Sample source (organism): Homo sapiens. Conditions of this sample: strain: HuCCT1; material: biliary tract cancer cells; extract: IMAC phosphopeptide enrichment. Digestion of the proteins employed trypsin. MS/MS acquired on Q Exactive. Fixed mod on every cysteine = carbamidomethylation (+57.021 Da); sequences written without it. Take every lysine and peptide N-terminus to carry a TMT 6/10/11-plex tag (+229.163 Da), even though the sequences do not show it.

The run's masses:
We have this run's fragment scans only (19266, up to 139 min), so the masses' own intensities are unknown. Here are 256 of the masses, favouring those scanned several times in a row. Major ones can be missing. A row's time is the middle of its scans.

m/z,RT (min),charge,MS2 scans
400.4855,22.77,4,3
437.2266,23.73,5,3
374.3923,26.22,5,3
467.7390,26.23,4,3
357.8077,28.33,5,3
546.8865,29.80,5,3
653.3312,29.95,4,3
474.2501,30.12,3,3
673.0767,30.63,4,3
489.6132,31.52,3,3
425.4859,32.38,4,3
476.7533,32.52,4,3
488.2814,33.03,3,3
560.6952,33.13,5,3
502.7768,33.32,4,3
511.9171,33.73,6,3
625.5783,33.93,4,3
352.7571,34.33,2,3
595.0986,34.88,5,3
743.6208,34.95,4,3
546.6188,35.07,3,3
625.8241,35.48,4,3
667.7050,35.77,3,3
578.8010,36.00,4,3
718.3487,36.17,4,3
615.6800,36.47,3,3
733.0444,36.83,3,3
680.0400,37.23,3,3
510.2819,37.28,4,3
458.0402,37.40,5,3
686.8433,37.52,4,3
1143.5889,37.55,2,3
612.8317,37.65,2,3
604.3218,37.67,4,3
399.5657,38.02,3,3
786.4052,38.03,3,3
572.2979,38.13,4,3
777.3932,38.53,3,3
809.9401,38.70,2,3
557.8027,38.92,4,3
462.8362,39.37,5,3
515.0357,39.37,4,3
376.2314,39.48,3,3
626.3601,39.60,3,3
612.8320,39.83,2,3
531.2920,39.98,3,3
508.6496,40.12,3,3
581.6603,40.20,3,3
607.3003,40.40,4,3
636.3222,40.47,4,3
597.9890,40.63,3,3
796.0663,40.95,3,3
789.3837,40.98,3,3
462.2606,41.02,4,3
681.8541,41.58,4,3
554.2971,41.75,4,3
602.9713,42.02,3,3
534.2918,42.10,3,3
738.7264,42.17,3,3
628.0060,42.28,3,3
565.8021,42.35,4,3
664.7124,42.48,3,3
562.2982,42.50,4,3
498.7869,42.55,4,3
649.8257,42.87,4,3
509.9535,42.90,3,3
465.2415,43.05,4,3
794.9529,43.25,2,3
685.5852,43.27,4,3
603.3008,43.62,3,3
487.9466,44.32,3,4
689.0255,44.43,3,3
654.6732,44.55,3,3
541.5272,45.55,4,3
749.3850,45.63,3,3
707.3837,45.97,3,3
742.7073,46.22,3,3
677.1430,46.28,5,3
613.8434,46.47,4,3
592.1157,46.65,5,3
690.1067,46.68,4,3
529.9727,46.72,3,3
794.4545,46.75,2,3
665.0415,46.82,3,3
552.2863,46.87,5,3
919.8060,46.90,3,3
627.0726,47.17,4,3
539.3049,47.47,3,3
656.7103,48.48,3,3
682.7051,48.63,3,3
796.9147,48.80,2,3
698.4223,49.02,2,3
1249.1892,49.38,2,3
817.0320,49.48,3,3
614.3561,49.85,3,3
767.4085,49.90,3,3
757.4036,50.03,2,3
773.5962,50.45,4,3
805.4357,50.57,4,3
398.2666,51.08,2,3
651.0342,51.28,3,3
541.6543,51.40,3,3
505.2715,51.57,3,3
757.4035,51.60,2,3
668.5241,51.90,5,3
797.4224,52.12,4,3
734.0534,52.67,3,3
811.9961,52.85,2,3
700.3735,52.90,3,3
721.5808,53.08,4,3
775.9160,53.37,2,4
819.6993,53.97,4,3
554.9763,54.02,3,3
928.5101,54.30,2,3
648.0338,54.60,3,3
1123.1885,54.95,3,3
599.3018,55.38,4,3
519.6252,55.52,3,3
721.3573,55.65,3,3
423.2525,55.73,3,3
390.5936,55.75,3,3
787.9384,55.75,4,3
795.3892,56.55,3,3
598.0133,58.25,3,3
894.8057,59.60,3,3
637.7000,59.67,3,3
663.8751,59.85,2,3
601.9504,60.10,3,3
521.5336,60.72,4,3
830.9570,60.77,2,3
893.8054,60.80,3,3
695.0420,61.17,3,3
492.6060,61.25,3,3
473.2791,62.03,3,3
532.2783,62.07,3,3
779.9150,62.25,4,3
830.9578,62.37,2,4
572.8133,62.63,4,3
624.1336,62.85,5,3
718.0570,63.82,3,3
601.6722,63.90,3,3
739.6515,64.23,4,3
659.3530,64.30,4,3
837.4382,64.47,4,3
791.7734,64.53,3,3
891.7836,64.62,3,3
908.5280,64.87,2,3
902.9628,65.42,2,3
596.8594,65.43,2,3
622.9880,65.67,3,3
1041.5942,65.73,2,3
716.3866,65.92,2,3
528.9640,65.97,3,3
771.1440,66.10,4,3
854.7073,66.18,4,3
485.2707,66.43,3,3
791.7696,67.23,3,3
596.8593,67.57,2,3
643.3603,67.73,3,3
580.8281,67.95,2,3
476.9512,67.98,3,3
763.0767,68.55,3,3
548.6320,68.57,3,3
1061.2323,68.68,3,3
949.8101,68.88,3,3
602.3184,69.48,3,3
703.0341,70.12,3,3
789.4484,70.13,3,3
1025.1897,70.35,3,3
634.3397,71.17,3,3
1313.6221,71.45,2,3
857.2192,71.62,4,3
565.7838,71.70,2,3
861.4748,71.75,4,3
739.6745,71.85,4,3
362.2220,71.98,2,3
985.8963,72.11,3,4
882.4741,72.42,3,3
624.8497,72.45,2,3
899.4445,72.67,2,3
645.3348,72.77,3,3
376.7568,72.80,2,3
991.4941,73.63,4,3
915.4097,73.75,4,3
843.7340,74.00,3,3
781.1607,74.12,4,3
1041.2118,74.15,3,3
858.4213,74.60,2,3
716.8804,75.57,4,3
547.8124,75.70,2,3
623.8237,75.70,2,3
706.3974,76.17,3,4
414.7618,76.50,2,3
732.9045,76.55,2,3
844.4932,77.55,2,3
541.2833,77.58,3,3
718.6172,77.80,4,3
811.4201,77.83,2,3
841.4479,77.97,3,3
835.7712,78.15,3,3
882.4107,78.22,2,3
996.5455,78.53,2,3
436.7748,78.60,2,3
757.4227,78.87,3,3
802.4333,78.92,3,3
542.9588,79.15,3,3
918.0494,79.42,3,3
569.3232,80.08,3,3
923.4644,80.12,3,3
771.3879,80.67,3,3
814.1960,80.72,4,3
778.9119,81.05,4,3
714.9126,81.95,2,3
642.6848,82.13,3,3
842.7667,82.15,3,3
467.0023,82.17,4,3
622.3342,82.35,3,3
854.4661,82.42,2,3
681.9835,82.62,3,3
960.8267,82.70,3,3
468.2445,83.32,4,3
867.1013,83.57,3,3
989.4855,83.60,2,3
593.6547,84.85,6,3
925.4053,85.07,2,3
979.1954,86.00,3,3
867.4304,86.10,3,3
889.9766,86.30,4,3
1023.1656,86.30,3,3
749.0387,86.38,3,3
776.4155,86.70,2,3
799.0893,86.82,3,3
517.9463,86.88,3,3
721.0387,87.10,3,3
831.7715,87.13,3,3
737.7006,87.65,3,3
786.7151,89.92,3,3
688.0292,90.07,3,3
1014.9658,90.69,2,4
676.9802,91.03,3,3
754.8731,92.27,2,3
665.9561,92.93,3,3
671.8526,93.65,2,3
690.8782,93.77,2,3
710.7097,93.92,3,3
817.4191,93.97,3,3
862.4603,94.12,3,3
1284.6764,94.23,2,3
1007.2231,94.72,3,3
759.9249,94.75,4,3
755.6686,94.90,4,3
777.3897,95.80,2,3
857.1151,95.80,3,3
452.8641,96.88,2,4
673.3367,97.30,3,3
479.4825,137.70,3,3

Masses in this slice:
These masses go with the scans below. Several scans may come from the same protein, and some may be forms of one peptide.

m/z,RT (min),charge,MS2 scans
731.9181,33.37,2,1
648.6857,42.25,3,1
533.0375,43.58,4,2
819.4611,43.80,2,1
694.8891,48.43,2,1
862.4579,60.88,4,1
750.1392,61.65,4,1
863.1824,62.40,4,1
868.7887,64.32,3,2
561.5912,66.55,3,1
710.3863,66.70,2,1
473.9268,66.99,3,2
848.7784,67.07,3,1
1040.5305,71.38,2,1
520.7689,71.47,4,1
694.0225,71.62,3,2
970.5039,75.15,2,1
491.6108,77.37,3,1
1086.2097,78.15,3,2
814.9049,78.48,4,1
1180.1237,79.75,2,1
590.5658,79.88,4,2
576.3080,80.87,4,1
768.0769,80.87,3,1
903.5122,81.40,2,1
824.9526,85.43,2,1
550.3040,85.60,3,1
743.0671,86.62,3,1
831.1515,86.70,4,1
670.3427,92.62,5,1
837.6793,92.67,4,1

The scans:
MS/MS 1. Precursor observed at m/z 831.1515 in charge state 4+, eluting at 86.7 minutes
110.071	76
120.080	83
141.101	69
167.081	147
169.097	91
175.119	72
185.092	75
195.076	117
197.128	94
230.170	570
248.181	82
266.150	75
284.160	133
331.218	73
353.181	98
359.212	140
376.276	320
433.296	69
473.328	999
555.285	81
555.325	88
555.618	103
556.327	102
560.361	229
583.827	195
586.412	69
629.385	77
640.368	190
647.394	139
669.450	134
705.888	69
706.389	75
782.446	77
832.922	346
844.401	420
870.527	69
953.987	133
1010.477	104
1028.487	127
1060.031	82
Sequence: SFSKEELMSSDLEETAGS[+79.9663]TS[+79.9663]IPK picked at isotope +1 - outside chance; SFSKEELMSS[+79.9663]DLEETAGS[+79.9663]TSIPK picked at isotope +1 - outside chance; SFSKEELMSSDLEETAGS[+79.9663]T[+79.9663]SIPK picked at isotope +1 - outside chance; SFSKEELMSSDLEET[+79.9663]AGS[+79.9663]TSIPK picked at isotope +1 - outside chance
Localization is not certain.
From: Nucleolar protein 56 (NOP56, O00567), if the peptide is right
Identified fragments, assuming the first: 120.080 is immonium F, 230.170 is cleaved tag, 376.276 is y1, 473.328 is y2, 583.827 is b6(2+), 586.412 is y3, 640.368 is b7(2+), 705.888 is b8(2+), 706.389 is b8(2+) 13C

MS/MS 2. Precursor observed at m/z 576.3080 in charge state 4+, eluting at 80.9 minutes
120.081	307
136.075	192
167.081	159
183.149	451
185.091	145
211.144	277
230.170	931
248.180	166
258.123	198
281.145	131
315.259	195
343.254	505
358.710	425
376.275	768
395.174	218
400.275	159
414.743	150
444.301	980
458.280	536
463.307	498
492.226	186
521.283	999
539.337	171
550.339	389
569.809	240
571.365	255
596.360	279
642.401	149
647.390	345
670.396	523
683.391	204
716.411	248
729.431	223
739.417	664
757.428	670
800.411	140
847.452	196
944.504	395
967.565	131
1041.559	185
Sequence: LTPESPIVPPPMS[+79.9663]PSSK - secure
From: Isoform 2B of Cytoplasmic dynein 1 intermediate chain 2 (DYNC1I2, Q13409-2)
Identified fragments: 167.081 is internal SP-H2O, 183.149 is internal PI-CO, 185.091 is internal SP, 211.144 is internal PI, 230.170 is cleaved tag, 315.259 is a1, 343.254 is b1, 358.710 is y5-H3PO4(2+), 376.275 is y1, 444.301 is b2, 463.307 is y2, 521.283 is y8-H3PO4(2+), 550.339 is y3, 569.809 is y9-H3PO4(2+), 642.401 is a4, 647.390 is y4, 670.396 is b4, 716.411 is y5-H3PO4, 729.431 is a5, 739.417 is b5-H2O, 757.428 is b5, 847.452 is y6-H3PO4, 944.504 is y7-H3PO4, 967.565 is b7, 1041.559 is y8-H3PO4

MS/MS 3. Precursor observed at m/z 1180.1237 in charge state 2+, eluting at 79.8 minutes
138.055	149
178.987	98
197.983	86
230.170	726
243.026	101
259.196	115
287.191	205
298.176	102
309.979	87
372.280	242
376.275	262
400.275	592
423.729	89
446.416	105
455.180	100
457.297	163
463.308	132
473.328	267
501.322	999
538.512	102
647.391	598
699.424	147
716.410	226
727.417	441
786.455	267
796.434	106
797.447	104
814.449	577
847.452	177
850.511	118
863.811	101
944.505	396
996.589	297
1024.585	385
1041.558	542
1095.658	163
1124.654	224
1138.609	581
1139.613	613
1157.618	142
Compared with scan 2, this peptide measures about 57.03 Da heavier. Shared peaks include scan 2's y1, y2 and y4. Shifted by that mass: scan 2's b1 to 400.275 (b2 here), b2 to 501.322 (b3 here), b4 to 727.417 (b5 here), b5 to 814.449 (b6 here), b7 to 1024.585 (b8 here).
Sequence: GLTPESPIVPPPMS[+79.9663]PSSK - secure
From: Isoform 2B of Cytoplasmic dynein 1 intermediate chain 2 (DYNC1I2, Q13409-2)
Identified fragments: 230.170 is cleaved tag, 259.196 is a1, 287.191 is b1, 298.176 is internal SPI, 372.280 is a2, 376.275 is y1, 400.275 is b2, 463.308 is y2, 473.328 is a3, 501.322 is b3, 647.391 is y4, 699.424 is a5, 716.410 is y5-H3PO4, 727.417 is b5, 786.455 is a6, 796.434 is b6-H2O, 814.449 is b6, 847.452 is y6-H3PO4, 944.505 is y7-H3PO4, 996.589 is a8, 1024.585 is b8, 1041.558 is y8-H3PO4, 1138.609 is y9-H3PO4, 1139.613 is y9-H3PO4 13C

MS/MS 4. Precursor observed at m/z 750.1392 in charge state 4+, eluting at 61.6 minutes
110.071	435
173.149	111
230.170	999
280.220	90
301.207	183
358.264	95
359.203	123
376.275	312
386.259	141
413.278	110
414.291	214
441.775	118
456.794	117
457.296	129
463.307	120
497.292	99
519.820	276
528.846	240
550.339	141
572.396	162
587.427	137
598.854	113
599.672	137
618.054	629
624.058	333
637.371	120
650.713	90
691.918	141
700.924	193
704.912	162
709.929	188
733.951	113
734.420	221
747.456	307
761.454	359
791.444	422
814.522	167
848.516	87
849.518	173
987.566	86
Sequence: ALPTSKPEGS[+79.9663]LHSS[+79.9663]PVGPSSSK - uncertain; ALPTS[+79.9663]KPEGSLHSS[+79.9663]PVGPSSSK - outside chance; ALPTSKPEGS[+79.9663]LHS[+79.9663]SPVGPSSSK - outside chance; ALPT[+79.9663]SKPEGSLHSS[+79.9663]PVGPSSSK - outside chance
Localization is not certain.
From: Zinc finger CCCH domain-containing protein 4 (ZC3H4, Q9UPT8)
Identified fragments, assuming the first: 110.071 is immonium H, 230.170 is cleaved tag, 301.207 is b1, 358.264 is y1-H2O, 359.203 is y5-NH3(2+), 376.275 is y1, 414.291 is b2, 463.307 is y2, 528.846 is b6(2+), 550.339 is y3, 637.371 is y4, 704.912 is b10-H3PO4(2+), 734.420 is y5, 761.454 is b11-H3PO4(2+), 791.444 is y6, 987.566 is y8

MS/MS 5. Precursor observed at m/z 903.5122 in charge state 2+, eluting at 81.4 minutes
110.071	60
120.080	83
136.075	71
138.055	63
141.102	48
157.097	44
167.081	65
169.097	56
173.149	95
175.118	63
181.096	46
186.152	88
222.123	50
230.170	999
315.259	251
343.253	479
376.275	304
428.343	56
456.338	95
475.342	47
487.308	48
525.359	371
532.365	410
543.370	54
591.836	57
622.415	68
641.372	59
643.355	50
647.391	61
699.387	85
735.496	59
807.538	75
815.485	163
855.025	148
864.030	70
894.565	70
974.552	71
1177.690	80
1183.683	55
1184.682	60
Sequence: LIS[+79.9663]PLASPADGVK - secure
From: Protein ELYS (AHCTF1, Q8WYP5)
Identified fragments: 141.102 is internal PA-CO, 157.097 is internal GV, 169.097 is internal PA, 230.170 is cleaved tag, 315.259 is a1, 343.253 is b1, 376.275 is y1, 428.343 is a2, 456.338 is b2, 475.342 is y2, 525.359 is b3-H3PO4, 532.365 is y3, 622.415 is b4-H3PO4, 647.391 is y4, 735.496 is b5-H3PO4, 815.485 is y6, 1183.683 is y10, 1184.682 is y10 13C

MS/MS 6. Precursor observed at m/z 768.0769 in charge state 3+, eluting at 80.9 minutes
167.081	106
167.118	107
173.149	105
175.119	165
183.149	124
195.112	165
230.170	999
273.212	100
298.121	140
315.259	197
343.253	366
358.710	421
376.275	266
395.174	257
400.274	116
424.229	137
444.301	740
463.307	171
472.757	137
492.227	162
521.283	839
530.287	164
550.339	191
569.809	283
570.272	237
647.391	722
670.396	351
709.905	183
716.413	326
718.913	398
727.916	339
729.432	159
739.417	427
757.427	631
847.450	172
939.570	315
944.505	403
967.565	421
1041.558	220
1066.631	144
Same neutral mass as scan 2, in a different charge state and at about the same time. Recurring here: that scan's b2, b4, b5, b7, y1, y2, y3 and y4.
Sequence: LTPESPIVPPPMS[+79.9663]PSSK - secure
From: Isoform 2B of Cytoplasmic dynein 1 intermediate chain 2 (DYNC1I2, Q13409-2)
Identified fragments: 167.118 is internal PP-CO, 195.112 is internal PP, 230.170 is cleaved tag, 315.259 is a1, 343.253 is b1, 358.710 is y5-H3PO4(2+), 376.275 is y1, 424.229 is y6-H3PO4(2+), 444.301 is b2, 463.307 is y2, 472.757 is y7-H3PO4(2+), 521.283 is y8-H3PO4(2+), 550.339 is y3, 569.809 is y9-H3PO4(2+), 570.272 is y8(2+), 647.391 is y4, 670.396 is b4, 716.413 is y5-H3PO4, 729.432 is a5, 739.417 is b5-H2O, 757.427 is b5, 847.450 is y6-H3PO4, 939.570 is a7, 944.505 is y7-H3PO4, 967.565 is b7, 1041.558 is y8-H3PO4, 1066.631 is b8

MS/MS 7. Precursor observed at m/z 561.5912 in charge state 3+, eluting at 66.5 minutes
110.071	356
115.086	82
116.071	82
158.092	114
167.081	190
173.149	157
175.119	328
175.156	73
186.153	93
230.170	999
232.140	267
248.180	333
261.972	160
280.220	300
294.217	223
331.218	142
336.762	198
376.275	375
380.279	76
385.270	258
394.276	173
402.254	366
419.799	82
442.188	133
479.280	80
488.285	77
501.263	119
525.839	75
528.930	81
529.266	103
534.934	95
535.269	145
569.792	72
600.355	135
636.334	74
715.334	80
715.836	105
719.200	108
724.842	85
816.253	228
Sequence: unassigned

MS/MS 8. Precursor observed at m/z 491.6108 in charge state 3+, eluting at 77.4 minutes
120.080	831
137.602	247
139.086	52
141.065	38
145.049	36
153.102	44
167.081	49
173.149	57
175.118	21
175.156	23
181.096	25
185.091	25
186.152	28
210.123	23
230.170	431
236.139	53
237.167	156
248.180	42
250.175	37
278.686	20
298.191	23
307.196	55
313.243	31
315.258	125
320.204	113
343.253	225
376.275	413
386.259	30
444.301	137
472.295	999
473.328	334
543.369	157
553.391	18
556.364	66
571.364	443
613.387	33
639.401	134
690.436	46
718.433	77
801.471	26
Sequence: LEVFTT[+79.9663]PK - probable
From: Protein ELYS (AHCTF1, Q8WYP5)
Identified fragments: 120.080 is immonium F, 230.170 is cleaved tag, 237.167 is y2(2+), 278.686 is y3-H3PO4(2+), 315.258 is a1, 343.253 is b1, 376.275 is y1, 444.301 is a2, 472.295 is b2, 473.328 is y2, 543.369 is a3, 556.364 is y3-H3PO4, 571.364 is b3, 690.436 is a4, 718.433 is b4, 801.471 is b5-H2O

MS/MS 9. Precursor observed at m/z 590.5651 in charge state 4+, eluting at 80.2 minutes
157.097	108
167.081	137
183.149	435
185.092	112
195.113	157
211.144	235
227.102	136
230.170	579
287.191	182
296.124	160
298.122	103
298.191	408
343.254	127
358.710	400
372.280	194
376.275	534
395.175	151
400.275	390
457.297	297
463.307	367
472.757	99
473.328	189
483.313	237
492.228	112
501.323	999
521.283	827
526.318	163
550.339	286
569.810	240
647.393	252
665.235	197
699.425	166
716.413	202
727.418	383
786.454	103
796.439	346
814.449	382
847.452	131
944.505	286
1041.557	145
Same neutral mass as scan 3, in a different charge state and at about the same time. Recurring here: scan 3's b1, b2, b3, b5, b6, y1, y2 and y4.
Sequence: GLTPESPIVPPPMS[+79.9663]PSSK - secure
From: Isoform 2B of Cytoplasmic dynein 1 intermediate chain 2 (DYNC1I2, Q13409-2)
Identified fragments: 157.097 is internal SP-CO, 167.081 is internal SP-H2O, 183.149 is internal PI-CO, 185.092 is internal SP, 195.113 is internal PP, 211.144 is internal PI, 227.102 is internal PE, 230.170 is cleaved tag, 287.191 is b1, 358.710 is y5-H3PO4(2+), 372.280 is a2, 376.275 is y1, 400.275 is b2, 463.307 is y2, 472.757 is y7-H3PO4(2+), 473.328 is a3, 483.313 is b3-H2O, 501.323 is b3, 521.283 is y8-H3PO4(2+), 550.339 is y3, 569.810 is y9-H3PO4(2+), 647.393 is y4, 699.425 is a5, 716.413 is y5-H3PO4, 727.418 is b5, 786.454 is a6, 796.439 is b6-H2O, 814.449 is b6, 847.452 is y6-H3PO4, 944.505 is y7-H3PO4, 1041.557 is y8-H3PO4

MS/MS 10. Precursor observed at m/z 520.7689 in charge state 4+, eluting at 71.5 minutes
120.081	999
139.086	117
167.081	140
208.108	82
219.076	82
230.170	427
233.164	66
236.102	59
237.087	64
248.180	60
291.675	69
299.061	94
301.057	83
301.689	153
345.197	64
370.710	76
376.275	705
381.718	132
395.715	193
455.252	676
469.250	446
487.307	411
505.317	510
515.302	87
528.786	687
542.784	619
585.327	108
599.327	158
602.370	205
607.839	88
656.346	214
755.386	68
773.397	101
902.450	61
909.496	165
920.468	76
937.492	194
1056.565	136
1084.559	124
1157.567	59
Sequence: DRTTSFFLNS[+79.9663]PEK - secure
From: Protein ELYS (AHCTF1, Q8WYP5)
Identified fragments: 120.081 is immonium F, 230.170 is cleaved tag, 301.689 is y3(2+), 345.197 is b1, 376.275 is y1, 395.715 is b5(2+), 469.250 is b6(2+), 487.307 is y2-H2O, 505.317 is y2, 542.784 is b7(2+), 599.327 is b8(2+), 602.370 is y3, 656.346 is b9(2+), 773.397 is b5-NH3, 909.496 is a6, 920.468 is b6-NH3, 937.492 is b6, 1056.565 is a7, 1084.559 is b7

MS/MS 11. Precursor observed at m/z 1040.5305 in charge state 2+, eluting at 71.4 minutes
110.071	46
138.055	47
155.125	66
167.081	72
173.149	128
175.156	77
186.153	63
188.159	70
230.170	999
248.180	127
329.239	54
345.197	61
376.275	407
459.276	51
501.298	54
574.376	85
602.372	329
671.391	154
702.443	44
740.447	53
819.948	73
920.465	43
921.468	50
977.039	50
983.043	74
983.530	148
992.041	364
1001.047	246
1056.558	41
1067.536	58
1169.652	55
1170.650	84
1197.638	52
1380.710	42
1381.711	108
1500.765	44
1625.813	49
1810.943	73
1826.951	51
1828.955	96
The same neutral mass as scan 10, at another charge and at about the same time. Recurring here: that scan's b1, y1 and y3.
Sequence: DRTTSFFLNS[+79.9663]PEK - secure
From: Protein ELYS (AHCTF1, Q8WYP5)
Identified fragments: 230.170 is cleaved tag, 345.197 is b1, 376.275 is y1, 501.298 is b2, 602.372 is y3, 671.391 is y4-H3PO4, 920.465 is b6-NH3, 921.468 is b6-NH3 13C, 1067.536 is b7-NH3, 1169.652 is a8, 1197.638 is b8, 1380.710 is b10-H3PO4

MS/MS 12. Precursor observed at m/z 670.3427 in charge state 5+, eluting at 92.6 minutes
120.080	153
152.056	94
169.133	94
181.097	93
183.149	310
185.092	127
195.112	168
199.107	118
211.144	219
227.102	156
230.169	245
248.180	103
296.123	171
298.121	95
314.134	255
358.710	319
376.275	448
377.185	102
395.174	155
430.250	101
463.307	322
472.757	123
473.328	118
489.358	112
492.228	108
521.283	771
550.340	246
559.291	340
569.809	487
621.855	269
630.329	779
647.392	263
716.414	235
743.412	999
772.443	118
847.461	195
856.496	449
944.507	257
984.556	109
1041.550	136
Against scan 3, this peptide measures about 988.44 Da heavier. The peaks in common include that scan's y1, y2 and y4.
Sequence: EAEALLQSMGLTPESPIVPPPM[+15.9949]S[+79.9663]PSSK - probable
From: Isoform 2B of Cytoplasmic dynein 1 intermediate chain 2 (DYNC1I2, Q13409-2)
Identified fragments: 181.097 is internal TP-H2O, 183.149 is internal PI-CO, 185.092 is internal SP, 195.112 is internal PP, 199.107 is internal TP, 211.144 is internal PI, 227.102 is internal PE, 230.169 is cleaved tag, 296.123 is internal PES-H2O, 314.134 is internal PES, 358.710 is y5-H3PO4(2+), 376.275 is y1, 430.250 is b2, 463.307 is y2, 550.340 is y3, 559.291 is b3, 630.329 is b4, 647.392 is y4, 716.414 is y5-H3PO4, 743.412 is b5, 856.496 is b6, 984.556 is b7

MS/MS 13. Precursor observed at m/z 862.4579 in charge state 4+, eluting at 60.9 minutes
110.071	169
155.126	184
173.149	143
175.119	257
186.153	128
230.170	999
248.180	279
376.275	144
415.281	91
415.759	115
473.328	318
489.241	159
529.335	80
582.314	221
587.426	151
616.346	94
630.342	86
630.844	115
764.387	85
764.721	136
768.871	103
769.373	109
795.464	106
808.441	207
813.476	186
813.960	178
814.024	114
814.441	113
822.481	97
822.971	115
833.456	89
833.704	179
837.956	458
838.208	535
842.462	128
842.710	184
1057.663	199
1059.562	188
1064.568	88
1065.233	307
Sequence: not identified

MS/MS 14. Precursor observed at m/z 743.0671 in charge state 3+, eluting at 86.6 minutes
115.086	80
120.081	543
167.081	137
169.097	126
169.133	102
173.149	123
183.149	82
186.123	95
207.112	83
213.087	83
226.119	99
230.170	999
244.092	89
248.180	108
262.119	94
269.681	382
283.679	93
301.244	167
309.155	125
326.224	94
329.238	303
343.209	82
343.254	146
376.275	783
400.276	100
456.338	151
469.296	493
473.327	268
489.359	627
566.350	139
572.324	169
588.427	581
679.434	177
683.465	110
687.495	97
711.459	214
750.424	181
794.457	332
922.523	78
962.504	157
Sequence: VAS[+79.9663]PLDQNGSFNVVIK picked at isotope +1 - probable
From: MAX gene-associated protein (MGA, Q8IWI9)
Identified fragments: 120.081 is immonium F, 230.170 is cleaved tag, 244.092 is internal DQ, 262.119 is internal FN, 301.244 is a1, 329.238 is b1, 376.275 is y1, 400.276 is b2, 469.296 is b3-H3PO4, 489.359 is y2, 566.350 is b4-H3PO4, 588.427 is y3, 679.434 is b5-H3PO4, 687.495 is y4, 794.457 is b6-H3PO4, 922.523 is b7-H3PO4

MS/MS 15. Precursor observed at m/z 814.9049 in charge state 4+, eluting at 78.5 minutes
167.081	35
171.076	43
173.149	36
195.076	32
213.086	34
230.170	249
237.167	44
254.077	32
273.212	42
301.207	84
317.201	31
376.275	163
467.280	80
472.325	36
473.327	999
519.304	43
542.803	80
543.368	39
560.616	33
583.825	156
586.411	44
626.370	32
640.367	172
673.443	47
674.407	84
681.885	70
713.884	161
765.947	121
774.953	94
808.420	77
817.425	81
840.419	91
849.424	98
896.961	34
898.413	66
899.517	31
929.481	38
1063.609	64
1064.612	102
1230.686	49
Sequence: SFSKEELM[+15.9949]S[+79.9663]SDLEETAGSTSIPK - uncertain; SFSKEELM[+15.9949]SS[+79.9663]DLEETAGSTSIPK - uncertain
Localization is not certain.
From: Nucleolar protein 56 (NOP56, O00567)
Identified fragments, assuming the first: 230.170 is cleaved tag, 237.167 is y2(2+), 317.201 is b1, 376.275 is y1, 473.327 is y2, 519.304 is b5(2+), 583.825 is b6(2+), 586.411 is y3, 640.367 is b7(2+), 673.443 is y4, 713.884 is b8(2+), 849.424 is b11-H3PO4(2+), 898.413 is b11(2+)

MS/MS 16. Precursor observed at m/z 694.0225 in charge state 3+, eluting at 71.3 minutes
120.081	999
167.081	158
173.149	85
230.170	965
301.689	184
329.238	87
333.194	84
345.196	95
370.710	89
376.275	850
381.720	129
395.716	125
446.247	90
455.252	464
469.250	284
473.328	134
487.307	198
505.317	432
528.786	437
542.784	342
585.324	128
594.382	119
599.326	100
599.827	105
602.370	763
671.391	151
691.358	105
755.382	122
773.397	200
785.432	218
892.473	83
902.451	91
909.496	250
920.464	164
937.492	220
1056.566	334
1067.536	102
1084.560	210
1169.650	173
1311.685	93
Same neutral mass as scan 11, at another charge and at about the same time. The peaks in common include scan 11's b1, y1 and y3.
Sequence: DRTTSFFLNS[+79.9663]PEK - secure
From: Protein ELYS (AHCTF1, Q8WYP5)
Identified fragments: 120.081 is immonium F, 230.170 is cleaved tag, 301.689 is y3(2+), 345.196 is b1, 376.275 is y1, 395.716 is b5(2+), 469.250 is b6(2+), 487.307 is y2-H2O, 505.317 is y2, 542.784 is b7(2+), 585.324 is b3-NH3, 599.326 is b8(2+), 599.827 is b8(2+) 13C, 602.370 is y3, 671.391 is y4-H3PO4, 773.397 is b5-NH3, 785.432 is y5-H3PO4, 909.496 is a6, 920.464 is b6-NH3, 937.492 is b6, 1056.566 is a7, 1067.536 is b7-NH3, 1084.560 is b7, 1311.685 is b9

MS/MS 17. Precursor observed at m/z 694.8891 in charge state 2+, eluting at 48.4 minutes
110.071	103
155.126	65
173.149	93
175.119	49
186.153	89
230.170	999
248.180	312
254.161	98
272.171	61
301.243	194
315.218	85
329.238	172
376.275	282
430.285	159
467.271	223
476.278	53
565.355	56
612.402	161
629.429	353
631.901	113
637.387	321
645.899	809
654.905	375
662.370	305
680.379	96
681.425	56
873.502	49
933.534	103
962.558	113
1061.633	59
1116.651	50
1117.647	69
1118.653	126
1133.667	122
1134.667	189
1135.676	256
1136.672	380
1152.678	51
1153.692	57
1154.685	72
Sequence: VTYS[+79.9663]PRK - probable
From: Ubiquitin carboxyl-terminal hydrolase 47 (USP47, Q96K76)
Identified fragments: 230.170 is cleaved tag, 301.243 is a1, 329.238 is b1, 376.275 is y1, 430.285 is b2, 565.355 is a3, 612.402 is y3-NH3, 629.429 is y3, 645.899 is p-H3PO4(2+), 662.370 is b4-H3PO4, 962.558 is y6-H3PO4

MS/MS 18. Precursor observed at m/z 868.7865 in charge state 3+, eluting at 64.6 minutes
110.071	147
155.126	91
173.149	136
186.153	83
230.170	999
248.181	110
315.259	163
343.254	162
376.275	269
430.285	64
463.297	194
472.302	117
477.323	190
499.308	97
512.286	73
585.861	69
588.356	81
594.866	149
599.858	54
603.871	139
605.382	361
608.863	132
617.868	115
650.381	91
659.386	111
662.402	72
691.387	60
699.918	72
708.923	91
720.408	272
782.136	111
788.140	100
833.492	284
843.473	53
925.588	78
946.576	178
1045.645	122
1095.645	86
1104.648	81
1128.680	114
Sequence: ISS[+79.9663]KS[+79.9663]PGHM[+15.9949]VILDQTK - probable
From: SAFB-like transcription modulator (SLTM, Q9NWH9)
Identified fragments: 110.071 is immonium H, 230.170 is cleaved tag, 315.259 is a1, 343.254 is b1, 376.275 is y1, 430.285 is b2, 477.323 is y2, 499.308 is b3-H3PO4, 512.286 is b5-H3PO4(2+), 588.356 is y3-NH3, 605.382 is y3, 720.408 is y4, 833.492 is y5, 946.576 is y6, 1045.645 is y7, 1128.680 is y8-CH4SO

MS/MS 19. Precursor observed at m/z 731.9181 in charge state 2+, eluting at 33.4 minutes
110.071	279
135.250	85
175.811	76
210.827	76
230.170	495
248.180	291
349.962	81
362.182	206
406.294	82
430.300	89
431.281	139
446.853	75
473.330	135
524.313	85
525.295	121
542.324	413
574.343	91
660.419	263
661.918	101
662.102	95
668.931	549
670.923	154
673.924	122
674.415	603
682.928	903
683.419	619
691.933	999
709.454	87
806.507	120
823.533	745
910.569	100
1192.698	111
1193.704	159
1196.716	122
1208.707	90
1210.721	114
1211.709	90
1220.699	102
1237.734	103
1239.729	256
Sequence: SRS[+79.9663]PPRPK - uncertain; S[+79.9663]RSPPRPK - uncertain
Localization is not certain.
From: Splicing factor Cactin (CACTIN, Q8WUQ7)
Identified fragments, assuming the first: 230.170 is cleaved tag, 473.330 is y2, 542.324 is b3-H3PO4, 682.928 is p-H3PO4(2+), 709.454 is y4-NH3, 806.507 is y5-NH3, 823.533 is y5

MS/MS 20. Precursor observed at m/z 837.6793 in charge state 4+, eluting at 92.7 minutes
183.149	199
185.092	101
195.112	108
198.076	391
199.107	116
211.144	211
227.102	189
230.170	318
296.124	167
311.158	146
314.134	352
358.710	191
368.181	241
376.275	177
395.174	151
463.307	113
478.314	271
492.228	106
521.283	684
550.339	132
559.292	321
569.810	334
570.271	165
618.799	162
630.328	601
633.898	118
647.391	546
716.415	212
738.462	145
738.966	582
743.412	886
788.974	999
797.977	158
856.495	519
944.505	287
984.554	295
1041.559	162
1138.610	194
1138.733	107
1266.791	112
The same neutral mass as scan 12, at another charge and at about the same time. A modification may sit on another residue here, which would move the fragments between the two sites. Recurring here: scan 12's b4, b5, b6, b7, y1, y2, y3 and y4.
Sequence: EAEALLQSM[+15.9949]GLTPESPIVPPPMS[+79.9663]PSSK - secure
From: Isoform 2B of Cytoplasmic dynein 1 intermediate chain 2 (DYNC1I2, Q13409-2)
Identified fragments: 183.149 is internal PI-CO, 185.092 is internal SP, 195.112 is internal PP, 199.107 is internal TP, 211.144 is internal PI, 227.102 is internal PE, 230.170 is cleaved tag, 296.124 is internal PES-H2O, 314.134 is internal PES, 358.710 is y5-H3PO4(2+), 376.275 is y1, 463.307 is y2, 521.283 is y8-H3PO4(2+), 550.339 is y3, 559.292 is b3, 569.810 is y9-H3PO4(2+), 570.271 is y8(2+), 618.799 is y9(2+), 630.328 is b4, 647.391 is y4, 716.415 is y5-H3PO4, 743.412 is b5, 856.495 is b6, 944.505 is y7-H3PO4, 984.554 is b7, 1041.559 is y8-H3PO4, 1138.610 is y9-H3PO4

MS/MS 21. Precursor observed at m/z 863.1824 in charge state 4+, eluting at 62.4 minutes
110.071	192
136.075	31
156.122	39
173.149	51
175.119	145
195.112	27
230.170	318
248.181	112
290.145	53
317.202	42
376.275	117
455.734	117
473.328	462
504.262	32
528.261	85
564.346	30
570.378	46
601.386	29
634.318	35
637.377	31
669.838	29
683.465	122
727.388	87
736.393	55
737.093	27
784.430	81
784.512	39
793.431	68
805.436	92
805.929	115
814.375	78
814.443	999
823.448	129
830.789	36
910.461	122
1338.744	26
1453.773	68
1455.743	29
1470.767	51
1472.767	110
Sequence: YREYS[+79.9663]PPYAPSHQQYPPSHATPLPK - probable
From: Zinc finger CCCH domain-containing protein 4 (ZC3H4, Q9UPT8)
Identified fragments: 110.071 is immonium H, 136.075 is immonium Y, 230.170 is cleaved tag, 376.275 is y1, 455.734 is b5-H3PO4(2+), 473.328 is y2, 504.262 is b6-H3PO4(2+), 634.318 is b8-H3PO4(2+), 637.377 is y10(2+), 669.838 is b9-H3PO4(2+), 683.465 is y4, 784.512 is y5, 910.461 is b5-H3PO4

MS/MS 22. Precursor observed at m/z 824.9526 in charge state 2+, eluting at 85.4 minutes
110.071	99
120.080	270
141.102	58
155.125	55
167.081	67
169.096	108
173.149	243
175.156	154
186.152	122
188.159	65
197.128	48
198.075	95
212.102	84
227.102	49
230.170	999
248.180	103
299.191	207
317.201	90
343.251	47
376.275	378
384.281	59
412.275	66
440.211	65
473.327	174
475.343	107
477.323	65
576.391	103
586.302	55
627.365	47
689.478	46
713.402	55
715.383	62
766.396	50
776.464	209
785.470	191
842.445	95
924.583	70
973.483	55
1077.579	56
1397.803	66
Sequence: S[+79.9663]ISESFLTVK - outside chance; SISES[+79.9663]FLTVK - outside chance; SIS[+79.9663]ESFLTVK - outside chance
Localization is not certain.
From: Protein phosphatase Slingshot homolog 2 (SSH2, Q76I76)
Identified fragments, assuming the first: 120.080 is immonium F, 230.170 is cleaved tag, 376.275 is y1, 412.275 is b2-H3PO4, 475.343 is y2, 576.391 is y3, 689.478 is y4, 715.383 is b5-H3PO4

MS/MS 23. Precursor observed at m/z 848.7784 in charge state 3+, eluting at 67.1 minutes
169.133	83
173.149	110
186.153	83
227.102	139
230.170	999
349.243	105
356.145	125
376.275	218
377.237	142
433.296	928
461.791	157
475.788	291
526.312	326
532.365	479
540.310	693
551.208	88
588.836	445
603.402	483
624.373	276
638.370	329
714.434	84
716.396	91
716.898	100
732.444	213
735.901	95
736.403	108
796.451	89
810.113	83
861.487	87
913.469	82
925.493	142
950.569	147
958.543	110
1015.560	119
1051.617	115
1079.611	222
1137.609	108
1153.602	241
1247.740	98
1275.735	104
Sequence: FSKEEPVSS[+79.9663]GPEEAVGK - uncertain; FSKEEPVS[+79.9663]SGPEEAVGK - uncertain
Localization is not certain.
From: Nucleolar protein 56 (NOP56, O00567)
Identified fragments, assuming the first: 227.102 is internal EP, 230.170 is cleaved tag, 349.243 is a1, 356.145 is internal EEP, 376.275 is y1, 377.237 is b1, 433.296 is y2, 475.788 is b4(2+), 532.365 is y3, 540.310 is b5(2+), 588.836 is b6(2+), 603.402 is y4, 638.370 is b7(2+), 714.434 is y5-H2O, 716.396 is b9-H3PO4(2+), 716.898 is b9-H3PO4(2+) 13C, 732.444 is y5, 861.487 is y6, 950.569 is b4, 958.543 is y7, 1015.560 is y8, 1051.617 is a5, 1079.611 is b5, 1247.740 is a7, 1275.735 is b7

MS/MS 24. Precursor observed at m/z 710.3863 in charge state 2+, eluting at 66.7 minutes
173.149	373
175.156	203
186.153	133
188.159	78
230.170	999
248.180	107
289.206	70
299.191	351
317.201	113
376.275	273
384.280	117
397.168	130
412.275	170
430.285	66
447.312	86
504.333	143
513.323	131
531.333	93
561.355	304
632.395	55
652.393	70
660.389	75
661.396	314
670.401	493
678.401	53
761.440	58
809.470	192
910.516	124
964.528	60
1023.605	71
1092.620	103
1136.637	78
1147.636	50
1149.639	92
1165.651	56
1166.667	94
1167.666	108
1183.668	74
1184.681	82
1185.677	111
Sequence: S[+79.9663]LTFTGGAK - secure
From: Ras association domain-containing protein 8 (RASSF8, Q8NHQ8)
Identified fragments: 230.170 is cleaved tag, 376.275 is y1, 397.168 is b1, 412.275 is b2-H3PO4, 430.285 is y2-NH3, 447.312 is y2, 504.333 is y3, 513.323 is b3-H3PO4, 561.355 is y4, 660.389 is b4-H3PO4, 661.396 is p-H3PO4(2+), 761.440 is b5-H3PO4, 809.470 is y6, 910.516 is y7, 1023.605 is y8

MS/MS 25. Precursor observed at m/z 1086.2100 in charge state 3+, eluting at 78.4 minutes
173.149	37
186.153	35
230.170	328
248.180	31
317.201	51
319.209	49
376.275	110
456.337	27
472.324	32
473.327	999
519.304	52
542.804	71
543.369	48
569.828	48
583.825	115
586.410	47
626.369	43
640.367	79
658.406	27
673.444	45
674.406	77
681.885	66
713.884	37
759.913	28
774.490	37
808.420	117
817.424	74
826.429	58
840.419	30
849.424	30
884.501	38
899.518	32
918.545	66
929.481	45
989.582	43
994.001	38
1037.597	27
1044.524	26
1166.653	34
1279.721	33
Sequence: SFSKEELM[+15.9949]SS[+79.9663]DLEETAGSTSIPK - uncertain; SFSKEELM[+15.9949]S[+79.9663]SDLEETAGSTSIPK - uncertain
Localization is not certain.
From: Nucleolar protein 56 (NOP56, O00567)
Identified fragments, assuming the first: 230.170 is cleaved tag, 317.201 is b1, 376.275 is y1, 473.327 is y2, 519.304 is b5(2+), 583.825 is b6(2+), 586.410 is y3, 640.367 is b7(2+), 673.444 is y4, 713.884 is b8(2+), 774.490 is y5, 849.424 is b11-H3PO4(2+), 918.545 is y7, 989.582 is y8, 1037.597 is b5, 1166.653 is b6, 1279.721 is b7

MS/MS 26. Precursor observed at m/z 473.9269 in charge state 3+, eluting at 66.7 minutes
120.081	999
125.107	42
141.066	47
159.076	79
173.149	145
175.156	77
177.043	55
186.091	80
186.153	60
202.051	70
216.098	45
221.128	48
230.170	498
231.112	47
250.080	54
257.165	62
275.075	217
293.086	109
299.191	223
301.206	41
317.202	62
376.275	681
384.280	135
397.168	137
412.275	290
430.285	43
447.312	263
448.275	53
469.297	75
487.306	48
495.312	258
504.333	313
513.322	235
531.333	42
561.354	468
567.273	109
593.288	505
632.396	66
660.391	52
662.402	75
The same neutral mass as scan 24, in a different charge state and at about the same time. Recurring here: scan 24's b1, y1, y2, y3 and y4.
Sequence: S[+79.9663]LTFTGGAK - probable; SLT[+79.9663]FTGGAK - outside chance
Localization is not certain.
From: Ras association domain-containing protein 8 (RASSF8, Q8NHQ8)
Identified fragments, assuming the first: 120.081 is immonium F, 141.066 is internal TG-H2O, 159.076 is internal TG, 216.098 is internal TGG, 230.170 is cleaved tag, 376.275 is y1, 397.168 is b1, 412.275 is b2-H3PO4, 430.285 is y2-NH3, 447.312 is y2, 487.306 is y3-NH3, 504.333 is y3, 513.322 is b3-H3PO4, 561.354 is y4, 593.288 is b3-H2O, 660.391 is b4-H3PO4, 662.402 is y5

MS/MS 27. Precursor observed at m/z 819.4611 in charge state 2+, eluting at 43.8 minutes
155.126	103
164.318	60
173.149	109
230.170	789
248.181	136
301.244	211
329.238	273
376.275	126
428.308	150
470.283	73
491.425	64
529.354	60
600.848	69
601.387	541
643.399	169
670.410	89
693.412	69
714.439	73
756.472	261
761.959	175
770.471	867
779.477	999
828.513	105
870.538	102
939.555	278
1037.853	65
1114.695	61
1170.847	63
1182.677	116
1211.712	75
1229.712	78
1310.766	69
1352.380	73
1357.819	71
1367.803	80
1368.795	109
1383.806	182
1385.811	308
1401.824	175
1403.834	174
Sequence: VVTNARS[+79.9663]PGAK - secure
From: SAFB-like transcription modulator (SLTM, Q9NWH9)
Identified fragments: 230.170 is cleaved tag, 301.244 is a1, 329.238 is b1, 376.275 is y1, 428.308 is b2, 470.283 is b7-H3PO4(2+), 529.354 is b3, 601.387 is y4, 643.399 is b4, 670.410 is y5-H3PO4, 714.439 is b5, 770.471 is p-H3PO4(2+), 870.538 is b6, 939.555 is b7-H3PO4, 1211.712 is y10-H3PO4

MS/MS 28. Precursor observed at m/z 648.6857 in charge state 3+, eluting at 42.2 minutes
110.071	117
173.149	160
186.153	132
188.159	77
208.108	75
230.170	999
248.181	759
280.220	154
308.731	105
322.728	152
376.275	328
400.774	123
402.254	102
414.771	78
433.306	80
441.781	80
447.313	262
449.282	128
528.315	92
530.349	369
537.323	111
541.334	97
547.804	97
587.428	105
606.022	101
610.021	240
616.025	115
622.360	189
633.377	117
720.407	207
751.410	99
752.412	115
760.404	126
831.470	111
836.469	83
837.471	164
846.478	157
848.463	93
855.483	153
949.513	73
Sequence: KGPSS[+79.9663]TGASGQAK picked at isotope +1 - favoured; KGPSSTGAS[+79.9663]GQ[+0.9840]AK - outside chance; KGPSSTGAS[+79.9663]GQAK picked at isotope +1 - outside chance
From: SAFB-like transcription modulator (SLTM, Q9NWH9)
Identified fragments, assuming the first: 230.170 is cleaved tag, 322.728 is b2(2+), 376.275 is y1, 414.771 is b4(2+), 447.313 is y2, 449.282 is b5-H3PO4(2+), 528.315 is b7-H3PO4(2+), 587.428 is b1

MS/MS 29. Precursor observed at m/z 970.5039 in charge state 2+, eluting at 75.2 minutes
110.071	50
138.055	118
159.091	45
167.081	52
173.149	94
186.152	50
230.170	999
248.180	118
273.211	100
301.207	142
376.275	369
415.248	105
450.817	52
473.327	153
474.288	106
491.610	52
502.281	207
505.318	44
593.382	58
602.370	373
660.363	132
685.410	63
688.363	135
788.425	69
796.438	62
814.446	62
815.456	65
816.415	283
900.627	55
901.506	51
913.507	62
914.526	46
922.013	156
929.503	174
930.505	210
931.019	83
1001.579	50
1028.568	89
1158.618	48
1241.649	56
Sequence: ANSWQLVET[+79.9663]PEK - secure
From: Disks large-associated protein 4 (DLGAP4, Q9Y2H0)
Identified fragments: 159.091 is immonium W, 230.170 is cleaved tag, 273.211 is a1, 301.207 is b1, 376.275 is y1, 415.248 is b2, 474.288 is a3, 502.281 is b3, 505.318 is y2, 602.370 is y3, 660.363 is a4, 685.410 is y4-H3PO4, 688.363 is b4, 788.425 is a5, 814.446 is y5-H3PO4, 815.456 is y5-H3PO4 13C, 816.415 is b5, 901.506 is a6, 929.503 is b6, 1028.568 is b7

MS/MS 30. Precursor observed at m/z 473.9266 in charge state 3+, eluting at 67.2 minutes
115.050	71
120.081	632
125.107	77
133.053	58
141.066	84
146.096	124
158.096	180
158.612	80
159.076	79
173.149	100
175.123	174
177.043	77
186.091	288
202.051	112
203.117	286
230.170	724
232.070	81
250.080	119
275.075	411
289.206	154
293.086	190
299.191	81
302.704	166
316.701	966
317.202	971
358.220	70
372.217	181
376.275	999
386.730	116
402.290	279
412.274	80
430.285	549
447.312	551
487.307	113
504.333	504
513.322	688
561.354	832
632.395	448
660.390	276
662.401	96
Same neutral mass as scan 24, in a different charge state. A modification may sit on another residue here, which would move the fragments between the two sites. Recurring here: scan 24's y1, y2, y3 and y4.
Sequence: SLT[+79.9663]FTGGAK - secure
From: Ras association domain-containing protein 8 (RASSF8, Q8NHQ8)
Identified fragments: 115.050 is internal GG, 120.081 is immonium F, 141.066 is internal TG-H2O, 159.076 is internal TG, 230.170 is cleaved tag, 289.206 is a1, 317.202 is b1, 376.275 is y1, 402.290 is a2, 412.274 is b2-H2O, 430.285 is b2, 447.312 is y2, 487.307 is y3-NH3, 504.333 is y3, 513.322 is b3-H3PO4, 561.354 is y4, 660.390 is b4-H3PO4, 662.401 is y5

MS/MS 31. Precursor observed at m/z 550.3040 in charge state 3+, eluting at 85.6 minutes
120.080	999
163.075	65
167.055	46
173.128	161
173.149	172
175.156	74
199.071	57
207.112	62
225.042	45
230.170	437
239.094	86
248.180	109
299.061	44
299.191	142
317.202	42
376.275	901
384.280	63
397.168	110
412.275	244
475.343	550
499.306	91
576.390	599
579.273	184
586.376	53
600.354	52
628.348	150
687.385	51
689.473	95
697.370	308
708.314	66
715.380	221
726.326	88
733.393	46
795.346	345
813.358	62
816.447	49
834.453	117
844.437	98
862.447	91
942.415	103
Sequence: S[+79.9663]ISESFLTVK - secure
From: Protein phosphatase Slingshot homolog 2 (SSH2, Q76I76)
Identified fragments: 120.080 is immonium F, 230.170 is cleaved tag, 376.275 is y1, 397.168 is b1, 412.275 is b2-H3PO4, 475.343 is y2, 499.306 is b3-H3PO4, 576.390 is y3, 579.273 is b3-H2O, 628.348 is b4-H3PO4, 689.473 is y4, 708.314 is b4-H2O, 715.380 is b5-H3PO4, 726.326 is b4, 795.346 is b5-H2O, 813.358 is b5, 862.447 is b6-H3PO4, 942.415 is b6-H2O

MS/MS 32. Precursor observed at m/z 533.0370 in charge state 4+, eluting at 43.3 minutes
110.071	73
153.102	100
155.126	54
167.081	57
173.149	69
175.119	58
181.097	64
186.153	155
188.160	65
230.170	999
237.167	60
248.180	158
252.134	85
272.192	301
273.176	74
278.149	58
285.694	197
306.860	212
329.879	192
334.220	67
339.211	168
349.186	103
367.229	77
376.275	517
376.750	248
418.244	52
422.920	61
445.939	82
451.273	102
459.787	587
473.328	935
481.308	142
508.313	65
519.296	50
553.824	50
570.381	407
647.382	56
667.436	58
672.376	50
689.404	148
Sequence: no reliable match

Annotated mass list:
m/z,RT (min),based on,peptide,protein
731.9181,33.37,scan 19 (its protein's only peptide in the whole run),SRS[+79.9663]PPRPK (site uncertain),CACTIN (rests on one peptide)
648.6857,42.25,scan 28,KGPSS[+79.9663]TGASGQAK picked at isotope +1 (modification uncertain),SLTM
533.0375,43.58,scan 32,unknown,-
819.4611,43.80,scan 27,VVTNARS[+79.9663]PGAK,SLTM
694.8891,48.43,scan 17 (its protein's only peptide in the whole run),VTYS[+79.9663]PRK,USP47 (rests on one peptide)
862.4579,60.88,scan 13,unknown,-
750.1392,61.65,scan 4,ALPTSKPEGS[+79.9663]LHSS[+79.9663]PVGPSSSK (site uncertain),ZC3H4
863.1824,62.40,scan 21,YREYS[+79.9663]PPYAPSHQQYPPSHATPLPK,ZC3H4
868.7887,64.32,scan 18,ISS[+79.9663]KS[+79.9663]PGHM[+15.9949]VILDQTK,SLTM
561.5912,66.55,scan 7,unknown,-
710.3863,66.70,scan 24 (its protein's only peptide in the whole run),S[+79.9663]LTFTGGAK,RASSF8 (rests on one peptide)
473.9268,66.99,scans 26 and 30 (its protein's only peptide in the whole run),SLT[+79.9663]FTGGAK,RASSF8 (rests on one peptide)
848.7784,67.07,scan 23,FSKEEPVSS[+79.9663]GPEEAVGK (site uncertain),NOP56
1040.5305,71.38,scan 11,DRTTSFFLNS[+79.9663]PEK,AHCTF1
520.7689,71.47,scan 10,DRTTSFFLNS[+79.9663]PEK,AHCTF1
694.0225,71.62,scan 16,DRTTSFFLNS[+79.9663]PEK,AHCTF1
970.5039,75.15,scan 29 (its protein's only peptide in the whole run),ANSWQLVET[+79.9663]PEK,DLGAP4 (rests on one peptide)
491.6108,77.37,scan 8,LEVFTT[+79.9663]PK,AHCTF1
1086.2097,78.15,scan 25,SFSKEELM[+15.9949]SS[+79.9663]DLEETAGSTSIPK (site uncertain),NOP56
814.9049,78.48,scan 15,SFSKEELM[+15.9949]S[+79.9663]SDLEETAGSTSIPK (site uncertain),NOP56
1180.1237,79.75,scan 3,GLTPESPIVPPPMS[+79.9663]PSSK,DYNC1I2
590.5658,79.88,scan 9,GLTPESPIVPPPMS[+79.9663]PSSK,DYNC1I2
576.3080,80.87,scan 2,LTPESPIVPPPMS[+79.9663]PSSK,DYNC1I2
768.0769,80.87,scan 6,LTPESPIVPPPMS[+79.9663]PSSK,DYNC1I2
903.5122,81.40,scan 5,LIS[+79.9663]PLASPADGVK,AHCTF1
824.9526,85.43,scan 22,S[+79.9663]ISESFLTVK (site uncertain),SSH2
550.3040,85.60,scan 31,S[+79.9663]ISESFLTVK,SSH2
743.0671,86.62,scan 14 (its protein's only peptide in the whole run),VAS[+79.9663]PLDQNGSFNVVIK picked at isotope +1,MGA (rests on one peptide)
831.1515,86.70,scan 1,SFSKEELMSSDLEETAGS[+79.9663]TS[+79.9663]IPK picked at isotope +1 (only a guess),"NOP56, if the peptide is right"
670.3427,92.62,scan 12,EAEALLQSMGLTPESPIVPPPM[+15.9949]S[+79.9663]PSSK,DYNC1I2
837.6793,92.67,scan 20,EAEALLQSM[+15.9949]GLTPESPIVPPPMS[+79.9663]PSSK,DYNC1I2

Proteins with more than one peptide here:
- Scans 2, 3, 6, 9, 12 and 20: 3 peptides of Isoform 2B of Cytoplasmic dynein 1 intermediate chain 2 (DYNC1I2, Q13409-2). These scans cover residues 59-85 of its 632 residues.
- Scans 4 and 21: 2 peptides of Zinc finger CCCH domain-containing protein 4 (ZC3H4, Q9UPT8). These scans cover residues 155-179 and 895-916 of its 1303 residues.
- Scans 5, 8, 10, 11 and 16: 3 peptides of Protein ELYS (AHCTF1, Q8WYP5). These scans cover residues 1252-1259, 1274-1286 and 2220-2232 of its 2266 residues.
- Scans 15, 23 and 25: 2 peptides of Nucleolar protein 56 (NOP56, O00567). These scans cover residues 511-533 and 562-578 of its 594 residues. Scan 1 may belong here too.
- Scans 18, 27 and 28: 3 peptides of SAFB-like transcription modulator (SLTM, Q9NWH9). These scans cover residues 340-352, 415-425 and 549-564 of its 1034 residues.